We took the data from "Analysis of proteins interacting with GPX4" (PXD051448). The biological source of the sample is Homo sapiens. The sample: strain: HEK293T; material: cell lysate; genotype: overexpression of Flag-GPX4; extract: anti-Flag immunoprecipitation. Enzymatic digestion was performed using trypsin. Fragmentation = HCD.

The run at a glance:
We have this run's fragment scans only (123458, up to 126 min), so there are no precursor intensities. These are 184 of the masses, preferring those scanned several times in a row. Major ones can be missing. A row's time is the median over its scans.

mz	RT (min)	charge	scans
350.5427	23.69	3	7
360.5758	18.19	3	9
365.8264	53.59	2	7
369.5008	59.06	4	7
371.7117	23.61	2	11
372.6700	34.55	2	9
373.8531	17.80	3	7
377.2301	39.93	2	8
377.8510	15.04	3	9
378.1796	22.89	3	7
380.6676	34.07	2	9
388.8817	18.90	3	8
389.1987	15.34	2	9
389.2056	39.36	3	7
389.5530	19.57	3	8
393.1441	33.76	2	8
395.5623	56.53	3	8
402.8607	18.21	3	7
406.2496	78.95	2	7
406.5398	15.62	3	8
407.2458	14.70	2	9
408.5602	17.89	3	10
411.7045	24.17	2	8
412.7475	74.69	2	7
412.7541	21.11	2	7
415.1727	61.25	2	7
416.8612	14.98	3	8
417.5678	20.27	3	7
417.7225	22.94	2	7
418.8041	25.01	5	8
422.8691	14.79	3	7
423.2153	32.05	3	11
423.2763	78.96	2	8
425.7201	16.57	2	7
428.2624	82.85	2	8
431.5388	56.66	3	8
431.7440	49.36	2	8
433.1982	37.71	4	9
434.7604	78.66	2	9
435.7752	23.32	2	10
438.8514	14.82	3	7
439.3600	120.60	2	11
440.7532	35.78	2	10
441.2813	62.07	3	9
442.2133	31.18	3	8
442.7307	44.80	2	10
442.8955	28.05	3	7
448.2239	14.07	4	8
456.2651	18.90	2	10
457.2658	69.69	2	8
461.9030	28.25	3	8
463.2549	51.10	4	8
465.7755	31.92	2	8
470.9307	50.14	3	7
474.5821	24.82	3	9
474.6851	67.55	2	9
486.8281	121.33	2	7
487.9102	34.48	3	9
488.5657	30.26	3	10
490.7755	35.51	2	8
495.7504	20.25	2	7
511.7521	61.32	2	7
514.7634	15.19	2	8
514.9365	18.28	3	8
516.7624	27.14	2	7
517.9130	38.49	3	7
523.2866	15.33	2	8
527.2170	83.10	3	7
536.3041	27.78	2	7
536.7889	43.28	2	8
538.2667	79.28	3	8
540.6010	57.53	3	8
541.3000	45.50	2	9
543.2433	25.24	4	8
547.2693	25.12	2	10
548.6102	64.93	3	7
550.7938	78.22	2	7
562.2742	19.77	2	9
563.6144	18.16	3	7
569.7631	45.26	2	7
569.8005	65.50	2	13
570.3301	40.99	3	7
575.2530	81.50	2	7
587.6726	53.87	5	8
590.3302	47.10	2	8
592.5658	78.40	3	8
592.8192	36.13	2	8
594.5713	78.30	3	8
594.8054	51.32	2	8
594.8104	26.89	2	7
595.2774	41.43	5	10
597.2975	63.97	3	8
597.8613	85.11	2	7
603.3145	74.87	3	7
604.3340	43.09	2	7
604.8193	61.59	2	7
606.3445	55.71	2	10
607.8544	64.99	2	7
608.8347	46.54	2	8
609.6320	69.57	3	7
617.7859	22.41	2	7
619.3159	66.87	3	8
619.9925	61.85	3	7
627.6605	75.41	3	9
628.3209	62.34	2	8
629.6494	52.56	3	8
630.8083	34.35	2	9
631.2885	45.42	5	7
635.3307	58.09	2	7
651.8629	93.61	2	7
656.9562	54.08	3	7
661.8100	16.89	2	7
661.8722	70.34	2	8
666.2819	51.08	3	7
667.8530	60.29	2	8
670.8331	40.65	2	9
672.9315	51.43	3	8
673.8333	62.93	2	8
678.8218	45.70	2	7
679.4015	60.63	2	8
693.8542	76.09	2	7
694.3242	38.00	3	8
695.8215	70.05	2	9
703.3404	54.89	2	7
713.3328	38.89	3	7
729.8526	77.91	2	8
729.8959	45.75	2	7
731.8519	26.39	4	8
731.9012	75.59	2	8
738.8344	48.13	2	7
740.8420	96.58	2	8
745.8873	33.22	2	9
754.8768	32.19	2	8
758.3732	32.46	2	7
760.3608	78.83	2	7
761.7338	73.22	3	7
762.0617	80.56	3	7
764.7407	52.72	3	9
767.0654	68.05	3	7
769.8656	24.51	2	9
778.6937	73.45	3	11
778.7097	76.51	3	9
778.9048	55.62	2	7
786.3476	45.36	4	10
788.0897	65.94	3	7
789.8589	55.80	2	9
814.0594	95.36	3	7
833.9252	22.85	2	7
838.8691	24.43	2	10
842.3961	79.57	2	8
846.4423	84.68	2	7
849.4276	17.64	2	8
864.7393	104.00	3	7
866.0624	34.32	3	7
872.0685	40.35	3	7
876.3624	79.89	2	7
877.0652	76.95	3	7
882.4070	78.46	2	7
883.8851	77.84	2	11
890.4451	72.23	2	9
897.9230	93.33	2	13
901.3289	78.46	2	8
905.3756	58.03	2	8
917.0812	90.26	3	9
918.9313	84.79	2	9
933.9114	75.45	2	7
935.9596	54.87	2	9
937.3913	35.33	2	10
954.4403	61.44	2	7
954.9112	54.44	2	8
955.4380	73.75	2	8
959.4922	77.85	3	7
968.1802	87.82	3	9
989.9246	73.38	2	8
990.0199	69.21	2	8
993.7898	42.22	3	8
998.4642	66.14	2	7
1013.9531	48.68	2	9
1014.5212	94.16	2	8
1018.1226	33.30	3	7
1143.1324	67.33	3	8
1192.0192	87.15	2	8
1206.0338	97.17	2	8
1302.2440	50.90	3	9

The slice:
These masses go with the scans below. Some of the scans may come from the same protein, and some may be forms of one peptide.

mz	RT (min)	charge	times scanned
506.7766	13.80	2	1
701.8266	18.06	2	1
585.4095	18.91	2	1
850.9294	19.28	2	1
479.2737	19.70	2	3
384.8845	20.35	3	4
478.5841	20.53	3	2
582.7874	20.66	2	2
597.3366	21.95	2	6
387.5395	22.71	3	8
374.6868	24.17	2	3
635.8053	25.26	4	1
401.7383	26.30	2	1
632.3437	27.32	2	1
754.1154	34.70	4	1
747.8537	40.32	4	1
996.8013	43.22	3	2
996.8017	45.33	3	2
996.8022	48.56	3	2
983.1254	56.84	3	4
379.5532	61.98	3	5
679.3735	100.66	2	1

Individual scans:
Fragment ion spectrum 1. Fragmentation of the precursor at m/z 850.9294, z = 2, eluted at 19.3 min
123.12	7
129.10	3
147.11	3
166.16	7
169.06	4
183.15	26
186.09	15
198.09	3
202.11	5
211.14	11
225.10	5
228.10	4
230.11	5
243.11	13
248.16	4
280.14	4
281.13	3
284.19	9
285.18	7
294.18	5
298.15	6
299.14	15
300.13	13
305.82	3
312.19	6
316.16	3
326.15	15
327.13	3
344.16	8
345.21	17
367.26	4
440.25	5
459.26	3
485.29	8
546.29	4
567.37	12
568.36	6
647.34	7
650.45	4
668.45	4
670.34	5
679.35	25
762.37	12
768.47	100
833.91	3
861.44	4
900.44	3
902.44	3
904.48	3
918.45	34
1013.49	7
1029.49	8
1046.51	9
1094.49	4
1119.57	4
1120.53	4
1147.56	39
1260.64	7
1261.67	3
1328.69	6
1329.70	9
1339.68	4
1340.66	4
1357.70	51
Peptide: ANGTPITQGVDTSNPTK
Confidence in the match: 99%
Marked peaks: 129.10 y1-H2O, 147.11 y1, 169.06 b2-NH3, 183.15 internal PI-CO, 186.09 b2, 211.14 internal PI, 225.10 b3-H2O, 230.11 internal TQ, 243.11 b3, 248.16 y2, 281.13 internal SNP-H2O, 294.18 internal TPI-H2O, 299.14 internal SNP, 312.19 internal TPI, 316.16 a4, 326.15 b4-H2O, 327.13 b4-NH3, 344.16 b4, 345.21 y3, 440.25 internal PITQ, 459.26 y4, 546.29 y5, 647.34 y6, 670.34 y13-H2O²⁺, 679.35 y13²⁺, 762.37 y7, 861.44 y8, 900.44 y9-H2O, 918.45 y9, 1029.49 y10-NH3, 1046.51 y10, 1147.56 y11, 1260.64 y12, 1339.68 y13-H2O, 1340.66 y13-NH3, 1357.70 y13

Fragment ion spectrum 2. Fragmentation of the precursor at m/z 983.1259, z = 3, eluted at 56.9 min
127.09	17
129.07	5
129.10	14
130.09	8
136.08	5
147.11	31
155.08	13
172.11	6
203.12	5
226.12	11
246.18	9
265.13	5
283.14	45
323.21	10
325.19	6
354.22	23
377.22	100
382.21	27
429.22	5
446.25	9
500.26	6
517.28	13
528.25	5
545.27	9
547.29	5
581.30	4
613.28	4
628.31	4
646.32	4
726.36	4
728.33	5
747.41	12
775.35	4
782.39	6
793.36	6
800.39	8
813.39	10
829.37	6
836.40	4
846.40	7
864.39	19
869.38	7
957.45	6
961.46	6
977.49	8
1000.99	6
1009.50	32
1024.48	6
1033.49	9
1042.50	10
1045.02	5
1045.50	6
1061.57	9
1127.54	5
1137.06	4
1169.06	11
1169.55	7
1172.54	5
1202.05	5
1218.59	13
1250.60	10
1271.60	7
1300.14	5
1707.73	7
Peptide: GPQVYTM[+15.9949]APPKEEMTQSQVSITC[+47.9847]MVK
Confidence in the match: 85%
Other candidates: another sequence or form (confidence 15%)
Marked peaks: 127.09 a2, 129.10 y1-H2O, 130.09 y1-NH3, 136.08 immonium Y, 147.11 y1, 155.08 b2, 226.12 internal PQ, 246.18 y2, 265.13 b3-H2O, 283.14 b3, 323.21 internal PPK, 325.19 internal PQV, 354.22 a4, 377.22 y3, 382.21 b4, 517.28 a5, 528.25 b5-NH3, 545.27 b5, 581.30 internal PPKEE, 628.31 b6-H2O, 646.32 b6, 775.35 b7-H2O, 793.36 b7, 800.39 b8-CH4SO, 836.40 a8, 864.39 b8, 1033.49 y18-H2O²⁺, 1042.50 y18²⁺, 1202.05 y21²⁺, 1271.60 y11

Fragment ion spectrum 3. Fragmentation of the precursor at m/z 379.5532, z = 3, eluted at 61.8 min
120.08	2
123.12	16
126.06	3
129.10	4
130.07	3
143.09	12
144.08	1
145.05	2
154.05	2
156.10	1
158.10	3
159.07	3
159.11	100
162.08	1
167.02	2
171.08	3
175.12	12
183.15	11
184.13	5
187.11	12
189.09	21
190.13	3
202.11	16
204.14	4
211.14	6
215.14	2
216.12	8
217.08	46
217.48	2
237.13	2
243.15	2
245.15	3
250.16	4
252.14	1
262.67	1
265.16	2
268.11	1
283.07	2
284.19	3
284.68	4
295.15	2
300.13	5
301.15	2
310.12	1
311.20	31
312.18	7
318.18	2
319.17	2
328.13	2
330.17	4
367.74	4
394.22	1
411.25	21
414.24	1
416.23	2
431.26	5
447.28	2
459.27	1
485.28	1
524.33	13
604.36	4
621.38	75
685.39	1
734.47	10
Peptide: SVSELPIVHR
Confidence in the match: 99%
Marked peaks: 159.11 a2, 175.12 y1, 183.15 internal LP-CO, 187.11 b2, 189.09 internal SE-CO, 211.14 internal LP, 217.08 internal SE, 237.13 internal VH, 262.67 y4²⁺, 295.15 y2-NH3, 311.20 y5²⁺, 312.18 y2, 330.17 internal SEL, 367.74 y6²⁺, 394.22 y3-NH3, 411.25 y3, 524.33 y4, 604.36 y5-NH3, 621.38 y5, 734.47 y6

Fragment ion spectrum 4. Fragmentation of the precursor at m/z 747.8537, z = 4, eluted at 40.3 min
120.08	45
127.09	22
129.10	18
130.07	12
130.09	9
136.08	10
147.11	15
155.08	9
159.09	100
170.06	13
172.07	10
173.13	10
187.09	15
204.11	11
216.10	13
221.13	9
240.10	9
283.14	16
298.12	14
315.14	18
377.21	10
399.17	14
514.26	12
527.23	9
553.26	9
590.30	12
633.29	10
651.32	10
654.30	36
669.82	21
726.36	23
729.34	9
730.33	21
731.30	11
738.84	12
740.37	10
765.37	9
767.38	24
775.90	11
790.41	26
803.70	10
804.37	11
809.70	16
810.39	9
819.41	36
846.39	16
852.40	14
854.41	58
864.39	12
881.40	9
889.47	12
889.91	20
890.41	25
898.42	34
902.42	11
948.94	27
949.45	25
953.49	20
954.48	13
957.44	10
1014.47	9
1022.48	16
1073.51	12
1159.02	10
Peptide: GPQVYTMAPPKEEM[+31.9898]TQSQVSITC[+57.0215]M[+15.9949]VK
Confidence in the match: 30%
Other candidates: another sequence or form (confidence 70%)
Marked peaks: 127.09 a2, 129.10 y1-H2O, 130.09 y1-NH3, 136.08 immonium Y, 147.11 y1, 155.08 b2, 283.14 b3, 590.30 y5-CH4SO, 654.30 y5, 767.38 y6, 790.41 y7-CH4SO, 854.41 y7, 953.49 y8, 1022.48 y17²⁺

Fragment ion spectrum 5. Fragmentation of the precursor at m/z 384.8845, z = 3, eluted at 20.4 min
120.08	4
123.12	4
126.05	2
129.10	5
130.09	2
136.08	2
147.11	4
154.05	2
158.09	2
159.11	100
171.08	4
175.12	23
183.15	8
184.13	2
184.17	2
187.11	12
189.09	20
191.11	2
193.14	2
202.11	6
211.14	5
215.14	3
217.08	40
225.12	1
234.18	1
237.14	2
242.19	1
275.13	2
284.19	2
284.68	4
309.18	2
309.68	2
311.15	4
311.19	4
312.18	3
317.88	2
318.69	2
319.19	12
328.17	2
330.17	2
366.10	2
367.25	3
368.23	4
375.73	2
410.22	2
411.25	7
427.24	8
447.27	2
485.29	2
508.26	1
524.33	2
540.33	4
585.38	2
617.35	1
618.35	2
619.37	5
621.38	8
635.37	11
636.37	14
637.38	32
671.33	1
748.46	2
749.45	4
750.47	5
Compared with scan 3, this peptide measures about 15.99 Da heavier. The peaks in common include that scan's b2 and y1. Shifted by that mass, divided by the ion's charge: that scan's y2 to 328.17, y3 to 427.24, y4 to 540.33, y5 to 637.38, y5²⁺ to 319.19.
Peptide: SVSELPIVH[+15.9949]R
Confidence in the match: 75%
Other candidates: another sequence or form (confidence 25%)
Marked peaks: 158.09 y1-NH3, 159.11 a2, 175.12 y1, 183.15 internal LP-CO, 187.11 b2, 189.09 internal SE-CO, 211.14 internal LP, 217.08 internal SE, 311.15 y2-NH3, 319.19 y5²⁺, 328.17 y2, 330.17 internal SEL, 375.73 y6²⁺, 410.22 y3-NH3, 427.24 y3, 540.33 y4, 637.38 y5, 750.47 y6

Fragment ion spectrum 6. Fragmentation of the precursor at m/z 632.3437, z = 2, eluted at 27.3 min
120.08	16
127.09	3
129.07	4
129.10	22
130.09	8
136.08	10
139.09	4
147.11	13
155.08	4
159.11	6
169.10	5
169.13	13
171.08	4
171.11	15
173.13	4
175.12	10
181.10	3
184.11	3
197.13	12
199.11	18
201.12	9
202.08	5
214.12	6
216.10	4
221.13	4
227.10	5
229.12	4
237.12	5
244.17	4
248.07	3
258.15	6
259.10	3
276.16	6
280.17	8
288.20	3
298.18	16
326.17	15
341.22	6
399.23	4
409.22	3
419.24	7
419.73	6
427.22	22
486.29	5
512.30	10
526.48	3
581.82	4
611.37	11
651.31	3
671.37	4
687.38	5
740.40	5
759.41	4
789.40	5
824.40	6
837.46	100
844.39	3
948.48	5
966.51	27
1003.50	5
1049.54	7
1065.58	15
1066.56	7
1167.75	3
Peptide: TPVEPEVAIH[+15.9949]R
Confidence in the match: 40%
Other candidates: another sequence or form (confidence 60%)
Marked peaks: 169.13 internal PV-CO, 171.11 a2, 175.12 y1, 181.10 b2-H2O, 197.13 internal PV, 199.11 b2, 201.12 internal VE-CO, 227.10 internal EP, 229.12 internal VE, 280.17 b3-H2O, 298.18 b3, 326.17 internal PVE, 399.23 a4, 409.22 b4-H2O, 419.24 y7²⁺, 427.22 b4, 512.30 y4, 581.82 y10²⁺, 611.37 y5, 740.40 y6, 837.46 y7, 948.48 y8-H2O, 966.51 y8, 1065.58 y9

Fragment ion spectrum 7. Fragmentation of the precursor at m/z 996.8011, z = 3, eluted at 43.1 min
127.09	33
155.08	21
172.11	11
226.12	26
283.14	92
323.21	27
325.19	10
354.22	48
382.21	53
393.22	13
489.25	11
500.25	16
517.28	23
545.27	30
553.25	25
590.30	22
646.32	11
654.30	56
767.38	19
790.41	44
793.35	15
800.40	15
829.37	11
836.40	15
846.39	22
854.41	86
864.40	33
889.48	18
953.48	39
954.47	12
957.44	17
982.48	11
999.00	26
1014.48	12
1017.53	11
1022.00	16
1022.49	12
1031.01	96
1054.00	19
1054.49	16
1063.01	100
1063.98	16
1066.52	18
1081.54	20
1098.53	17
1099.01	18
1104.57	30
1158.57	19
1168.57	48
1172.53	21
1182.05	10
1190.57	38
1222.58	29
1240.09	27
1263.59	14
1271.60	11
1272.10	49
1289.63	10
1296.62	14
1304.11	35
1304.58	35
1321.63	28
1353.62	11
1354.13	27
Against scan 2, the neutral mass is about 41.03 Da heavier. Shared peaks include that scan's b2, b3, b4, b5 and b6. Shifted by that mass, divided by the ion's charge: that scan's y21²⁺ to 1222.58.
Peptide: GPQVYTMAPPKEEM[+31.9898]TQSQVSITC[+57.0215]M[+15.9949]VK
Confidence in the match: 75%
Other candidates: GPQVYTM[+31.9898]APPKEEMTQSQVSITC[+57.0215]M[+15.9949]VK (confidence 10%); another sequence or form (confidence 15%)
The site of the modification is ambiguous.
Marked peaks under the best match: 127.09 a2, 155.08 b2, 283.14 b3, 323.21 internal PPK, 325.19 internal PQV, 354.22 a4, 382.21 b4, 393.22 y3, 489.25 y4-CH4SO, 517.28 a5, 545.27 b5, 553.25 y4, 590.30 y5-CH4SO, 646.32 b6, 654.30 y5, 767.38 y6, 790.41 y7-CH4SO, 836.40 y7-H2O, 854.41 y7, 889.48 y8-CH4SO, 953.48 y8, 1022.49 y17²⁺, 1081.54 y9, 1104.57 y10-CH4SO, 1168.57 y10, 1190.57 y21-CH4SO²⁺, 1222.58 y21²⁺, 1272.10 y22-CH4SO²⁺, 1296.62 y11, 1304.11 y22²⁺, 1321.63 y23-CH4SO²⁺, 1353.62 y23²⁺, 1354.13 y23²⁺ M+1

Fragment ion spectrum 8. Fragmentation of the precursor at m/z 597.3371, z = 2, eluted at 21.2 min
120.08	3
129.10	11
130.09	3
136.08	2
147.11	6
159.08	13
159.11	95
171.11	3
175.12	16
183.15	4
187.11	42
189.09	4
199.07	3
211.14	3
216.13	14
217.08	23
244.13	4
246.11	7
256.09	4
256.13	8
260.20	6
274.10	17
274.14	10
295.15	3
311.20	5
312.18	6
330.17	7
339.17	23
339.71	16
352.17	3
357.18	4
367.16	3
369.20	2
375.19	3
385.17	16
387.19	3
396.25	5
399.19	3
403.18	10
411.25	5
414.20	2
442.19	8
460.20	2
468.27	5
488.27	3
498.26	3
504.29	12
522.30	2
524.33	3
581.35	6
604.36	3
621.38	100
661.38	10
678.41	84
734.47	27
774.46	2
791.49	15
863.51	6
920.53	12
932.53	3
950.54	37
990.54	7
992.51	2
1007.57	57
Peptide: unassigned

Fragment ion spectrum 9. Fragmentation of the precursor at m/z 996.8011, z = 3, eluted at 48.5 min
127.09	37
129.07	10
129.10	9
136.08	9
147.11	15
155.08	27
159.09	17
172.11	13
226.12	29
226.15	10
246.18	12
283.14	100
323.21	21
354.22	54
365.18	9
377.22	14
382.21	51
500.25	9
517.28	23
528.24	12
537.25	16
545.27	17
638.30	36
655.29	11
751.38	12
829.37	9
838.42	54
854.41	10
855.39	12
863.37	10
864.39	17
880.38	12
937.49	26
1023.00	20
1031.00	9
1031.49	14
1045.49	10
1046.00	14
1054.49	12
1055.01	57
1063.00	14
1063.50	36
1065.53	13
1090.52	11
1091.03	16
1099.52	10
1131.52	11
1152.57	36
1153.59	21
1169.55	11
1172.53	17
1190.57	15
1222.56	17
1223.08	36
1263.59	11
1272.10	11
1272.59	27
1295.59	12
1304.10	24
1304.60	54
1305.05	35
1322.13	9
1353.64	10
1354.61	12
Against scan 2, this peptide measures about 41.03 Da heavier. Recurring here: scan 2's b2, b3, b4, b5, y1, y2 and y3. Shifted by that mass, divided by the ion's charge: scan 2's y21²⁺ to 1222.56.
Peptide: GPQVYTM[+31.9898]APPKEEM[+15.9949]TQSQVSITC[+57.0215]MVK
Confidence in the match: 80%
Other candidates: GPQVYTM[+31.9898]AP[+15.9949]PKEEMTQSQVSITC[+57.0215]MVK (confidence 5%); GPQVYTM[+31.9898]APP[+15.9949]KEEMTQSQVSITC[+57.0215]MVK (confidence 5%)
The site of the modification is ambiguous.
Marked peaks under the best match: 127.09 a2, 129.10 y1-H2O, 136.08 immonium Y, 147.11 y1, 155.08 b2, 226.12 internal PQ, 226.15 internal PK, 246.18 y2, 283.14 b3, 323.21 internal PPK, 354.22 a4, 365.18 b4-NH3, 377.22 y3, 382.21 b4, 517.28 a5, 528.24 b5-NH3, 537.25 y4, 545.27 b5, 638.30 y5, 751.38 y6, 838.42 y7, 863.37 b8-NH3, 880.38 b8, 937.49 y8, 1046.00 y18-H2O²⁺, 1055.01 y18²⁺, 1065.53 y9, 1090.52 y19²⁺, 1152.57 y10, 1190.57 y21-CH4SO²⁺, 1222.56 y21²⁺, 1272.10 y22-CH4SO²⁺, 1295.59 y22-NH3²⁺, 1304.10 y22²⁺, 1304.60 y22²⁺ M+1, 1353.64 y23²⁺

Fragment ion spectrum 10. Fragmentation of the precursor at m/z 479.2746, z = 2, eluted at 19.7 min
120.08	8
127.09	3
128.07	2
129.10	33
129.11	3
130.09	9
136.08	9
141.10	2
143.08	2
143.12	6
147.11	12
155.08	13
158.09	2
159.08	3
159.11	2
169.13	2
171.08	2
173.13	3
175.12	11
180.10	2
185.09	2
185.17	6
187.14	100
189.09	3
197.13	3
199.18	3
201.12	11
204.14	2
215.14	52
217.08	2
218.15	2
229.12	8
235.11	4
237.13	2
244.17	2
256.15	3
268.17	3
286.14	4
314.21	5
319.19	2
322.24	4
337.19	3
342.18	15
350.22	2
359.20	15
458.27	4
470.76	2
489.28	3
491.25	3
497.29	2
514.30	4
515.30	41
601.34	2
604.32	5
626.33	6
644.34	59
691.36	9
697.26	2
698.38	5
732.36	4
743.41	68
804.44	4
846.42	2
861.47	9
Peptide: TLVEGVPSR
Confidence in the match: 99%
Marked peaks: 129.11 immonium R, 158.09 y1-NH3, 175.12 y1, 185.09 internal PS, 187.14 a2, 197.13 b2-H2O, 201.12 internal VE-CO, 215.14 b2, 229.12 internal VE, 286.14 internal VEG, 314.21 b3, 342.18 y3-NH3, 359.20 y3, 458.27 y4, 470.76 p-NH3²⁺, 497.29 y5-H2O, 515.30 y5, 626.33 y6-H2O, 644.34 y6, 743.41 y7

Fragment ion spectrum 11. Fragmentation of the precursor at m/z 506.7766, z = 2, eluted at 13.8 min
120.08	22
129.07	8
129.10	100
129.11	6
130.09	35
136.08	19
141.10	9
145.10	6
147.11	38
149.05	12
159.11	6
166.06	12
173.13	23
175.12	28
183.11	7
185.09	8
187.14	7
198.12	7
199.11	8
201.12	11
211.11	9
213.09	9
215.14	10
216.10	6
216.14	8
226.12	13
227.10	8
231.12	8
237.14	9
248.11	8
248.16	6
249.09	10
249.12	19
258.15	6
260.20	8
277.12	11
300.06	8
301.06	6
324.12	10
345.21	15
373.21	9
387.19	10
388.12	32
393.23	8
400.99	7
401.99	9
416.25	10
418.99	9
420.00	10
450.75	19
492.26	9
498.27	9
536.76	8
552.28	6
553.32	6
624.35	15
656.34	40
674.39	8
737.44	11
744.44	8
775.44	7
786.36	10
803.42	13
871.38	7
Peptide: KEERPPEK
Confidence in the match: 35%
Other candidates: TRMAMFKK (confidence 15%); another sequence or form (confidence 50%)
Another sequence also explains some of the peaks.
Marked peaks under the best match: 129.10 y1-H2O, 129.11 immonium R, 130.09 y1-NH3, 147.11 y1, 258.15 b2, 373.21 y3, 387.19 b3, 498.27 p-NH3²⁺

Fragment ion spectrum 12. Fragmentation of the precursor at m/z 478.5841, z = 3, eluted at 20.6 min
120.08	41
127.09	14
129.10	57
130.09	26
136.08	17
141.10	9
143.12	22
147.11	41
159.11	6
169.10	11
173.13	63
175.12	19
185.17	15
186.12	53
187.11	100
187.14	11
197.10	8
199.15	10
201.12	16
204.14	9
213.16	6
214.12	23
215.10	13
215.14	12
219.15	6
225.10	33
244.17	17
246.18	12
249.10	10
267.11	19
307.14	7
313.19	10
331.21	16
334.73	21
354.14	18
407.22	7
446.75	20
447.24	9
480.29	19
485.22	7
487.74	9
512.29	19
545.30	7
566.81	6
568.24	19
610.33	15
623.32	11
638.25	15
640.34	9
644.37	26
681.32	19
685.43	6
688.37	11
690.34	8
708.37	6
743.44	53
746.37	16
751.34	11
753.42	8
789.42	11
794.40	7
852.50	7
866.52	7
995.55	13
Peptide: DVSHEIIQHEVK
Confidence in the match: 99%
Marked peaks: 129.10 y1-H2O, 130.09 y1-NH3, 147.11 y1, 187.11 a2, 215.10 b2, 246.18 y2, 354.14 internal SHE, 407.22 y10³⁺, 512.29 y4, 566.81 y9²⁺, 568.24 b5, 610.33 y10²⁺, 623.32 y5-NH3, 640.34 y5, 681.32 b6, 753.42 y6, 794.40 b7, 866.52 y7, 995.55 y8
Further peaks fit a co-eluting peptide: NVVVVDGVR (2+, m/z 478.78): 175.12 y1, 214.12 b2, 313.19 b3, 331.21 y3, 545.30 y5, 644.37 y6, 743.44 y7

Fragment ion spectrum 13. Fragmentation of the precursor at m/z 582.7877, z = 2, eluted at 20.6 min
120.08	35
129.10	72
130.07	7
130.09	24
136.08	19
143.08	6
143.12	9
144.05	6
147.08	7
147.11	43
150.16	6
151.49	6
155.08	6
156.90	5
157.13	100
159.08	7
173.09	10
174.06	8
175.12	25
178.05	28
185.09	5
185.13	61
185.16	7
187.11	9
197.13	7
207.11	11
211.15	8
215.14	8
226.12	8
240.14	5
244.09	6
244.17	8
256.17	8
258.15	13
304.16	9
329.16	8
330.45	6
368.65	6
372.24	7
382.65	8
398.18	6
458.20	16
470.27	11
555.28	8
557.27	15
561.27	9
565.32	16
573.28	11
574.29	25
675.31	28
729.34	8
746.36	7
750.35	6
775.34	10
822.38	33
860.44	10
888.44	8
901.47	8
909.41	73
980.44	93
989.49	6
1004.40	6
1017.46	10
Peptide: ALASFNQEER
Confidence in the match: 99%
Marked peaks: 120.08 immonium F, 157.13 a2, 159.08 internal AS, 175.12 y1, 185.13 b2, 256.17 b3, 304.16 y2, 561.27 y4, 675.31 y5, 822.38 y6, 909.41 y7, 980.44 y8

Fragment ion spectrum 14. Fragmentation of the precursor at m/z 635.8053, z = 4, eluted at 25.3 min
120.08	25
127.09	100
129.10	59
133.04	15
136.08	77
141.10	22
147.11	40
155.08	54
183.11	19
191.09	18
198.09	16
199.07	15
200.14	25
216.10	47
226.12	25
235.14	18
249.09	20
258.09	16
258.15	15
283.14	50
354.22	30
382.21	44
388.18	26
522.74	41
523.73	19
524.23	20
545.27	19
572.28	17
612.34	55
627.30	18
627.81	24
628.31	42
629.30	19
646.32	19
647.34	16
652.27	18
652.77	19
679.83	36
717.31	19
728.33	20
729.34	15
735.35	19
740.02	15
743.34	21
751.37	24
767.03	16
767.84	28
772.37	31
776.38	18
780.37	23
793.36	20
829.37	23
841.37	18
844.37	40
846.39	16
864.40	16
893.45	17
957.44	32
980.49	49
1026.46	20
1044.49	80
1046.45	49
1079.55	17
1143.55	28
Peptide: KLEPSGPISTINPC[+57.0215]PPC[+57.0215]KEC[+47.9847]HK
Confidence in the match: 35%
Other candidates: another sequence or form (confidence 65%)
Marked peaks: 129.10 y1-H2O, 133.04 immonium C(cam), 147.11 y1, 523.73 y8²⁺, 524.23 y8²⁺ M+1, 612.34 b6, 652.27 y10²⁺, 652.77 y10²⁺ M+1, 767.03 y20³⁺, 980.49 b18-NH3²⁺, 1046.45 y8

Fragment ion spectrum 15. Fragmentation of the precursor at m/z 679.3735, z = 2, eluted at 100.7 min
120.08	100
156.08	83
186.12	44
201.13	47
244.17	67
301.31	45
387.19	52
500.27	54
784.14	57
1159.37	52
Peptide: VTEGLVDVILYH
Confidence in the match: 80%
Other candidates: another sequence or form (confidence 20%)
Marked peaks: 156.08 y1, 201.13 b2, 387.19 b4, 500.27 b5

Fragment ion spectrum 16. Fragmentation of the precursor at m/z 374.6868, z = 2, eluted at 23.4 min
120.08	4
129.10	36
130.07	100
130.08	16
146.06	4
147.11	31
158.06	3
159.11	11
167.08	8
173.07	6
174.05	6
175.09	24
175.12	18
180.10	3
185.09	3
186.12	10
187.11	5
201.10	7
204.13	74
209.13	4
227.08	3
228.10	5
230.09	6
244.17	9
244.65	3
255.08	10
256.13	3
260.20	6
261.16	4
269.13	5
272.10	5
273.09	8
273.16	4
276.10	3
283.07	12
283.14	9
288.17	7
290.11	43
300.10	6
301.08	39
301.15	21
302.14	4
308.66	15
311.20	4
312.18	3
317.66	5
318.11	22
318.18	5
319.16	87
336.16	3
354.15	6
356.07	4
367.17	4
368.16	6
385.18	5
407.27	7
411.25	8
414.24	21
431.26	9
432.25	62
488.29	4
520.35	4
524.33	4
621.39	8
Peptide: [+42.0106]-MSGIGNK
Confidence in the match: 99%
Marked peaks: 129.10 y1-H2O, 130.08 y1-NH3, 147.11 y1, 174.05 b1, 244.65 y5²⁺, 261.16 y2, 290.11 a3, 300.10 b3-H2O, 301.15 y3-NH3, 318.11 b3, 318.18 y3, 414.24 y4-NH3, 431.26 y4, 488.29 y5

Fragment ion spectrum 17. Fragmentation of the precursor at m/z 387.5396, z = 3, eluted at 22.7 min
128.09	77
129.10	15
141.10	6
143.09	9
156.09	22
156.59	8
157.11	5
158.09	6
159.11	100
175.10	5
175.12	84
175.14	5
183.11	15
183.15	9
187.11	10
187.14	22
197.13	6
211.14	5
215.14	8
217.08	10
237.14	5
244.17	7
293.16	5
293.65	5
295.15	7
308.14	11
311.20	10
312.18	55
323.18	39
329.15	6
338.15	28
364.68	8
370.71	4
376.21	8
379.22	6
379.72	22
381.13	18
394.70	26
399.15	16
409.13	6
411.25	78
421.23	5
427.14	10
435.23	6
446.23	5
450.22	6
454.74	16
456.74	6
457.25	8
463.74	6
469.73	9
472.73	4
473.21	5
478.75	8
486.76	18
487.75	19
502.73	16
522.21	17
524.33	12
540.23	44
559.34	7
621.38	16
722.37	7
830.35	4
Compared with scan 3, this peptide measures about 23.96 Da heavier. Recurring here: scan 3's b2, y1, y2, y3, y4, y5 and y5²⁺.
Peptide: SVSELPIVHR + an aluminium ion in place of three protons (+23.958 Da) (site open)
Confidence in the match: 90%
Marked peaks: 156.59 y2²⁺, 157.11 y1-H2O, 158.09 y1-NH3, 159.11 a2, 175.12 y1, 183.15 internal LP-CO, 187.11 b2, 211.14 internal LP, 237.14 internal VH, 295.15 y2-NH3, 311.20 y5²⁺, 312.18 y2, 399.15 a4, 409.13 b4-H2O, 411.25 y3, 427.14 b4, 478.75 y8-H2O²⁺, 487.75 y8²⁺, 522.21 b5-H2O, 524.33 y4, 540.23 b5, 621.38 y5

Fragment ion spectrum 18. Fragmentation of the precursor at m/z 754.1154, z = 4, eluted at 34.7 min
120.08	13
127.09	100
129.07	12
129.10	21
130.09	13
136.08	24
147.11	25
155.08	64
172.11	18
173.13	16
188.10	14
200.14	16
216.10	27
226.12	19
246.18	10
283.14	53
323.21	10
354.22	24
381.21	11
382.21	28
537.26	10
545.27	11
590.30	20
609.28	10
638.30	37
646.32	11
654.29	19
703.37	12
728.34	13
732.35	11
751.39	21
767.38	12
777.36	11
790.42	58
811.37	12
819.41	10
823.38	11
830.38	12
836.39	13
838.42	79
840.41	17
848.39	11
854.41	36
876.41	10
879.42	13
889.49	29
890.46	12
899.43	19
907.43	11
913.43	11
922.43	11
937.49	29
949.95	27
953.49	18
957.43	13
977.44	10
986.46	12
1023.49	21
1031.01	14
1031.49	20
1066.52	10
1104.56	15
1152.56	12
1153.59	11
Peptide: GPQVYTMAPPKE[+57.0215]EM[+15.9949]TQSQVSITC[+57.0215]MVK
Confidence in the match: 15%
Other candidates: GPQVYTMAPPKEE[+57.0215]M[+15.9949]TQSQVSITC[+57.0215]MVK (confidence 15%); GPQVYTMAPPK[+57.0215]EEM[+15.9949]TQSQVSITC[+57.0215]MVK (confidence 10%); another sequence or form (confidence 60%)
The site of the modification is ambiguous.
Marked peaks under the best match: 127.09 a2, 129.10 y1-H2O, 130.09 y1-NH3, 136.08 immonium Y, 147.11 y1, 155.08 b2, 188.10 internal QS-CO, 216.10 internal QS, 226.12 internal PQ, 246.18 y2, 283.14 b3, 323.21 internal PPK, 354.22 a4, 382.21 b4, 537.26 y4, 545.27 b5, 638.30 y5, 646.32 b6, 751.39 y6, 777.36 b7, 830.38 b8-H2O, 838.42 y7, 848.39 b8, 913.43 y15-H2O²⁺, 922.43 y15²⁺, 937.49 y8, 986.46 y16²⁺, 1152.56 y10, 1153.59 b11-NH3

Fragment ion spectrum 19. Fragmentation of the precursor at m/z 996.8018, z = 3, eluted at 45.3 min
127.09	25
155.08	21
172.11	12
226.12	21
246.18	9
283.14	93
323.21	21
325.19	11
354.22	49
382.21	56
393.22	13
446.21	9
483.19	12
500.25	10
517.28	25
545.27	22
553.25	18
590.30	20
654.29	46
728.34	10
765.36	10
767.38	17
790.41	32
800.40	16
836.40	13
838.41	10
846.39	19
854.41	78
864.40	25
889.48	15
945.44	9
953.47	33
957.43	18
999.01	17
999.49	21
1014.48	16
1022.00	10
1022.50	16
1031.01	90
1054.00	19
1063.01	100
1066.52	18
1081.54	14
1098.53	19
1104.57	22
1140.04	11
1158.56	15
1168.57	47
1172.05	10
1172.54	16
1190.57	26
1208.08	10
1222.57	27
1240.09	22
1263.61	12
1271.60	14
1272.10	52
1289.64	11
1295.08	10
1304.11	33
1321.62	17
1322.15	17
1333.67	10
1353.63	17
Compared with scan 2, this peptide measures about 41.03 Da heavier. Recurring here: scan 2's b2, b3, b4, b5 and y2. Moved by the same mass, divided by the ion's charge: scan 2's y21²⁺ to 1222.57.
Peptide: GPQVYTMAPPKEEM[+31.9898]TQSQVSITC[+57.0215]M[+15.9949]VK
Confidence in the match: 60%
Other candidates: GPQVYTM[+31.9898]APPKEEMTQSQVSITC[+57.0215]M[+15.9949]VK (confidence 25%); another sequence or form (confidence 15%)
The site of the modification is ambiguous.
Marked peaks under the best match: 127.09 a2, 155.08 b2, 246.18 y2, 283.14 b3, 323.21 internal PPK, 325.19 internal PQV, 354.22 a4, 382.21 b4, 393.22 y3, 517.28 a5, 545.27 b5, 553.25 y4, 654.29 y5, 767.38 y6, 790.41 y7-CH4SO, 836.40 y7-H2O, 854.41 y7, 889.48 y8-CH4SO, 945.44 b9, 953.47 y8, 1081.54 y9, 1104.57 y10-CH4SO, 1140.04 y20-CH4SO²⁺, 1168.57 y10, 1172.05 y20²⁺, 1190.57 y21-CH4SO²⁺, 1222.57 y21²⁺, 1272.10 y22-CH4SO²⁺, 1295.08 y22-H2O²⁺, 1304.11 y22²⁺, 1353.63 y23²⁺

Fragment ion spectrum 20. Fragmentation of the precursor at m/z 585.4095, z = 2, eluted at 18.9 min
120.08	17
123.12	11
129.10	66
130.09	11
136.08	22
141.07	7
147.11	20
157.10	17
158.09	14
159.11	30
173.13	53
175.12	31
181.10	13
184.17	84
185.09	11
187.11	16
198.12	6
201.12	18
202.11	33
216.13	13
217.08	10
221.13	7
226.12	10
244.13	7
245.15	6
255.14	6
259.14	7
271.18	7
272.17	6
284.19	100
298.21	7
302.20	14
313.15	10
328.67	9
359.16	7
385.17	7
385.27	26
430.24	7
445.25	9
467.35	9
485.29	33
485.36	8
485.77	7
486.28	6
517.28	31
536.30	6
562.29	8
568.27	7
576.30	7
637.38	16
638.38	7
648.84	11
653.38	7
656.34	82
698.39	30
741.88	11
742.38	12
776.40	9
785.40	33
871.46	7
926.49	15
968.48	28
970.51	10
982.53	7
Peptide: no peptide assigned

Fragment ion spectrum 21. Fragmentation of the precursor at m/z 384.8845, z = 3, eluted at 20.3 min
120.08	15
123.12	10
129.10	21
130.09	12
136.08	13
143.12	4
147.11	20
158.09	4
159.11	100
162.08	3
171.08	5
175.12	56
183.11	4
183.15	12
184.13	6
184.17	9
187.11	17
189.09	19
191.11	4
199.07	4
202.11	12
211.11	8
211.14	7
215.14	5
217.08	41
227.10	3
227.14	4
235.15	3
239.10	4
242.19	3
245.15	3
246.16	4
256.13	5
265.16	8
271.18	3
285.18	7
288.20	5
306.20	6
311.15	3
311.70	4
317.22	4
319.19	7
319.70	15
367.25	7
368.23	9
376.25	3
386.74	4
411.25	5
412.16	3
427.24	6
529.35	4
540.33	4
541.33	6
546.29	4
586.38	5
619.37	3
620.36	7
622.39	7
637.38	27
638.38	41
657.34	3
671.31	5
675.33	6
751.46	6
Against scan 3, this peptide measures about 15.99 Da heavier. Shared peaks include that scan's b2 and y1. Shifted by that mass, divided by the ion's charge: scan 3's y3 to 427.24, y4 to 540.33, y5 to 637.38, y5²⁺ to 319.19.
Peptide: SVSELPIVH[+15.9949]R
Confidence in the match: 65%
Other candidates: another sequence or form (confidence 35%)
Marked peaks: 158.09 y1-NH3, 159.11 a2, 175.12 y1, 187.11 b2, 256.13 b3-H2O, 311.15 y2-NH3, 319.19 y5²⁺, 427.24 y3, 540.33 y4, 637.38 y5

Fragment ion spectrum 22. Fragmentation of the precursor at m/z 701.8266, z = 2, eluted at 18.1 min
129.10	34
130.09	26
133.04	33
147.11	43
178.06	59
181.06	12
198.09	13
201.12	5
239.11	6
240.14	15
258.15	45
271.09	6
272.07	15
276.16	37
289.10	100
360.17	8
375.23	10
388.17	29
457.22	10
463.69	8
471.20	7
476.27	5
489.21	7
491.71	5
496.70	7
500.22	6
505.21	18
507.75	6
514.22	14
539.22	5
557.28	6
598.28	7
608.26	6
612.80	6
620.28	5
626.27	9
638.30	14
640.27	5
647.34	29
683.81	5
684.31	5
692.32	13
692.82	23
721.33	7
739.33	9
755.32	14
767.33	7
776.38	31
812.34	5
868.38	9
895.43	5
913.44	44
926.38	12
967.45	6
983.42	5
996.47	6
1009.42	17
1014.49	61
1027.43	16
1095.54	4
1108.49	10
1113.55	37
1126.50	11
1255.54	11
Peptide: C[+57.0215]QVTHEGDTVEK
Confidence in the match: 90%
Marked peaks: 129.10 y1-H2O, 130.09 y1-NH3, 133.04 a1, 147.11 y1, 201.12 internal VT, 239.11 internal TH, 258.15 y2-H2O, 271.09 b2-H2O, 272.07 b2-NH3, 276.16 y2, 289.10 b2, 360.17 a3, 375.23 y3, 388.17 b3, 471.20 b4-H2O, 476.27 y4, 489.21 b4, 598.28 a5, 608.26 b5-H2O, 612.80 y11-H2O²⁺, 626.27 b5, 692.82 p-H2O²⁺, 755.32 b6, 812.34 b7

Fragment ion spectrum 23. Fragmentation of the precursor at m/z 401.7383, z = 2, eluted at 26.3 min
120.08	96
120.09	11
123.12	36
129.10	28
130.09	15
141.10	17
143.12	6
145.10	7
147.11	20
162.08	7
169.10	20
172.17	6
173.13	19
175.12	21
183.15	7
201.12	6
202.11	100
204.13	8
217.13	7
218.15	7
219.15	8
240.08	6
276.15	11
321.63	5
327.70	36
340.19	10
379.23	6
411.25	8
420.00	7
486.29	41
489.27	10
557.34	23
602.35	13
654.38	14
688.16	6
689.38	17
Peptide: ISLSAP[+15.9949]AK
Confidence in the match: 70%
Other candidates: another sequence or form (confidence 30%)
Marked peaks: 129.10 y1-H2O, 130.09 y1-NH3, 147.11 y1, 173.13 a2, 201.12 b2, 218.15 y2, 489.27 y5, 602.35 y6, 689.38 y7

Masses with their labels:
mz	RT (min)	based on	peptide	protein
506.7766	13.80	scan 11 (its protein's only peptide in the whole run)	KEERPPEK (only a guess)	TSHZ1, if the peptide is right (rests on one peptide)
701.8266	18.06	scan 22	C[+57.0215]QVTHEGDTVEK	-
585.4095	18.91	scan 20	unknown	-
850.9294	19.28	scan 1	ANGTPITQGVDTSNPTK	-
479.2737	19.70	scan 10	TLVEGVPSR	-
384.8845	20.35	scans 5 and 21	SVSELPIVH[+15.9949]R (uncertain)	-
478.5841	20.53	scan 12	DVSHEIIQHEVK	RBBP6
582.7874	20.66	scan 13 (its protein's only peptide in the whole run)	ALASFNQEER	NKAP (or a close relative) (rests on one peptide)
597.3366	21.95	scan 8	unknown	-
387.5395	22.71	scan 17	SVSELPIVHR with an aluminium ion in place of three protons (+23.958 Da) (unlocalised)	-
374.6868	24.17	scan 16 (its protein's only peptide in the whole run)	[+42.0106]-MSGIGNK	RNF20 (rests on one peptide)
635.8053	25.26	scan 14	KLEPSGPISTINPC[+57.0215]PPC[+57.0215]KEC[+47.9847]HK (only a guess)	-
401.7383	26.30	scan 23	ISLSAP[+15.9949]AK (uncertain)	RBBP6, if the peptide is right
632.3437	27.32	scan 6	TPVEPEVAIH[+15.9949]R (only a guess)	RPS20, if the peptide is right
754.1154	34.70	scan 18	GPQVYTMAPPKE[+57.0215]EM[+15.9949]TQSQVSITC[+57.0215]MVK (only a guess)	-
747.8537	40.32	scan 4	GPQVYTMAPPKEEM[+31.9898]TQSQVSITC[+57.0215]M[+15.9949]VK (only a guess)	-
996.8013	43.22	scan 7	GPQVYTMAPPKEEM[+31.9898]TQSQVSITC[+57.0215]M[+15.9949]VK (site uncertain)	-
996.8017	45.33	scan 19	GPQVYTMAPPKEEM[+31.9898]TQSQVSITC[+57.0215]M[+15.9949]VK (site uncertain)	-
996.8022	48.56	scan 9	GPQVYTM[+31.9898]APPKEEM[+15.9949]TQSQVSITC[+57.0215]MVK (site uncertain)	-
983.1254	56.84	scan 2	GPQVYTM[+15.9949]APPKEEMTQSQVSITC[+47.9847]MVK	-
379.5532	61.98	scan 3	SVSELPIVHR	-
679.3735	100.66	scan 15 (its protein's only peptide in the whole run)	VTEGLVDVILYH (uncertain)	HNRNPR, if the peptide is right (rests on one peptide)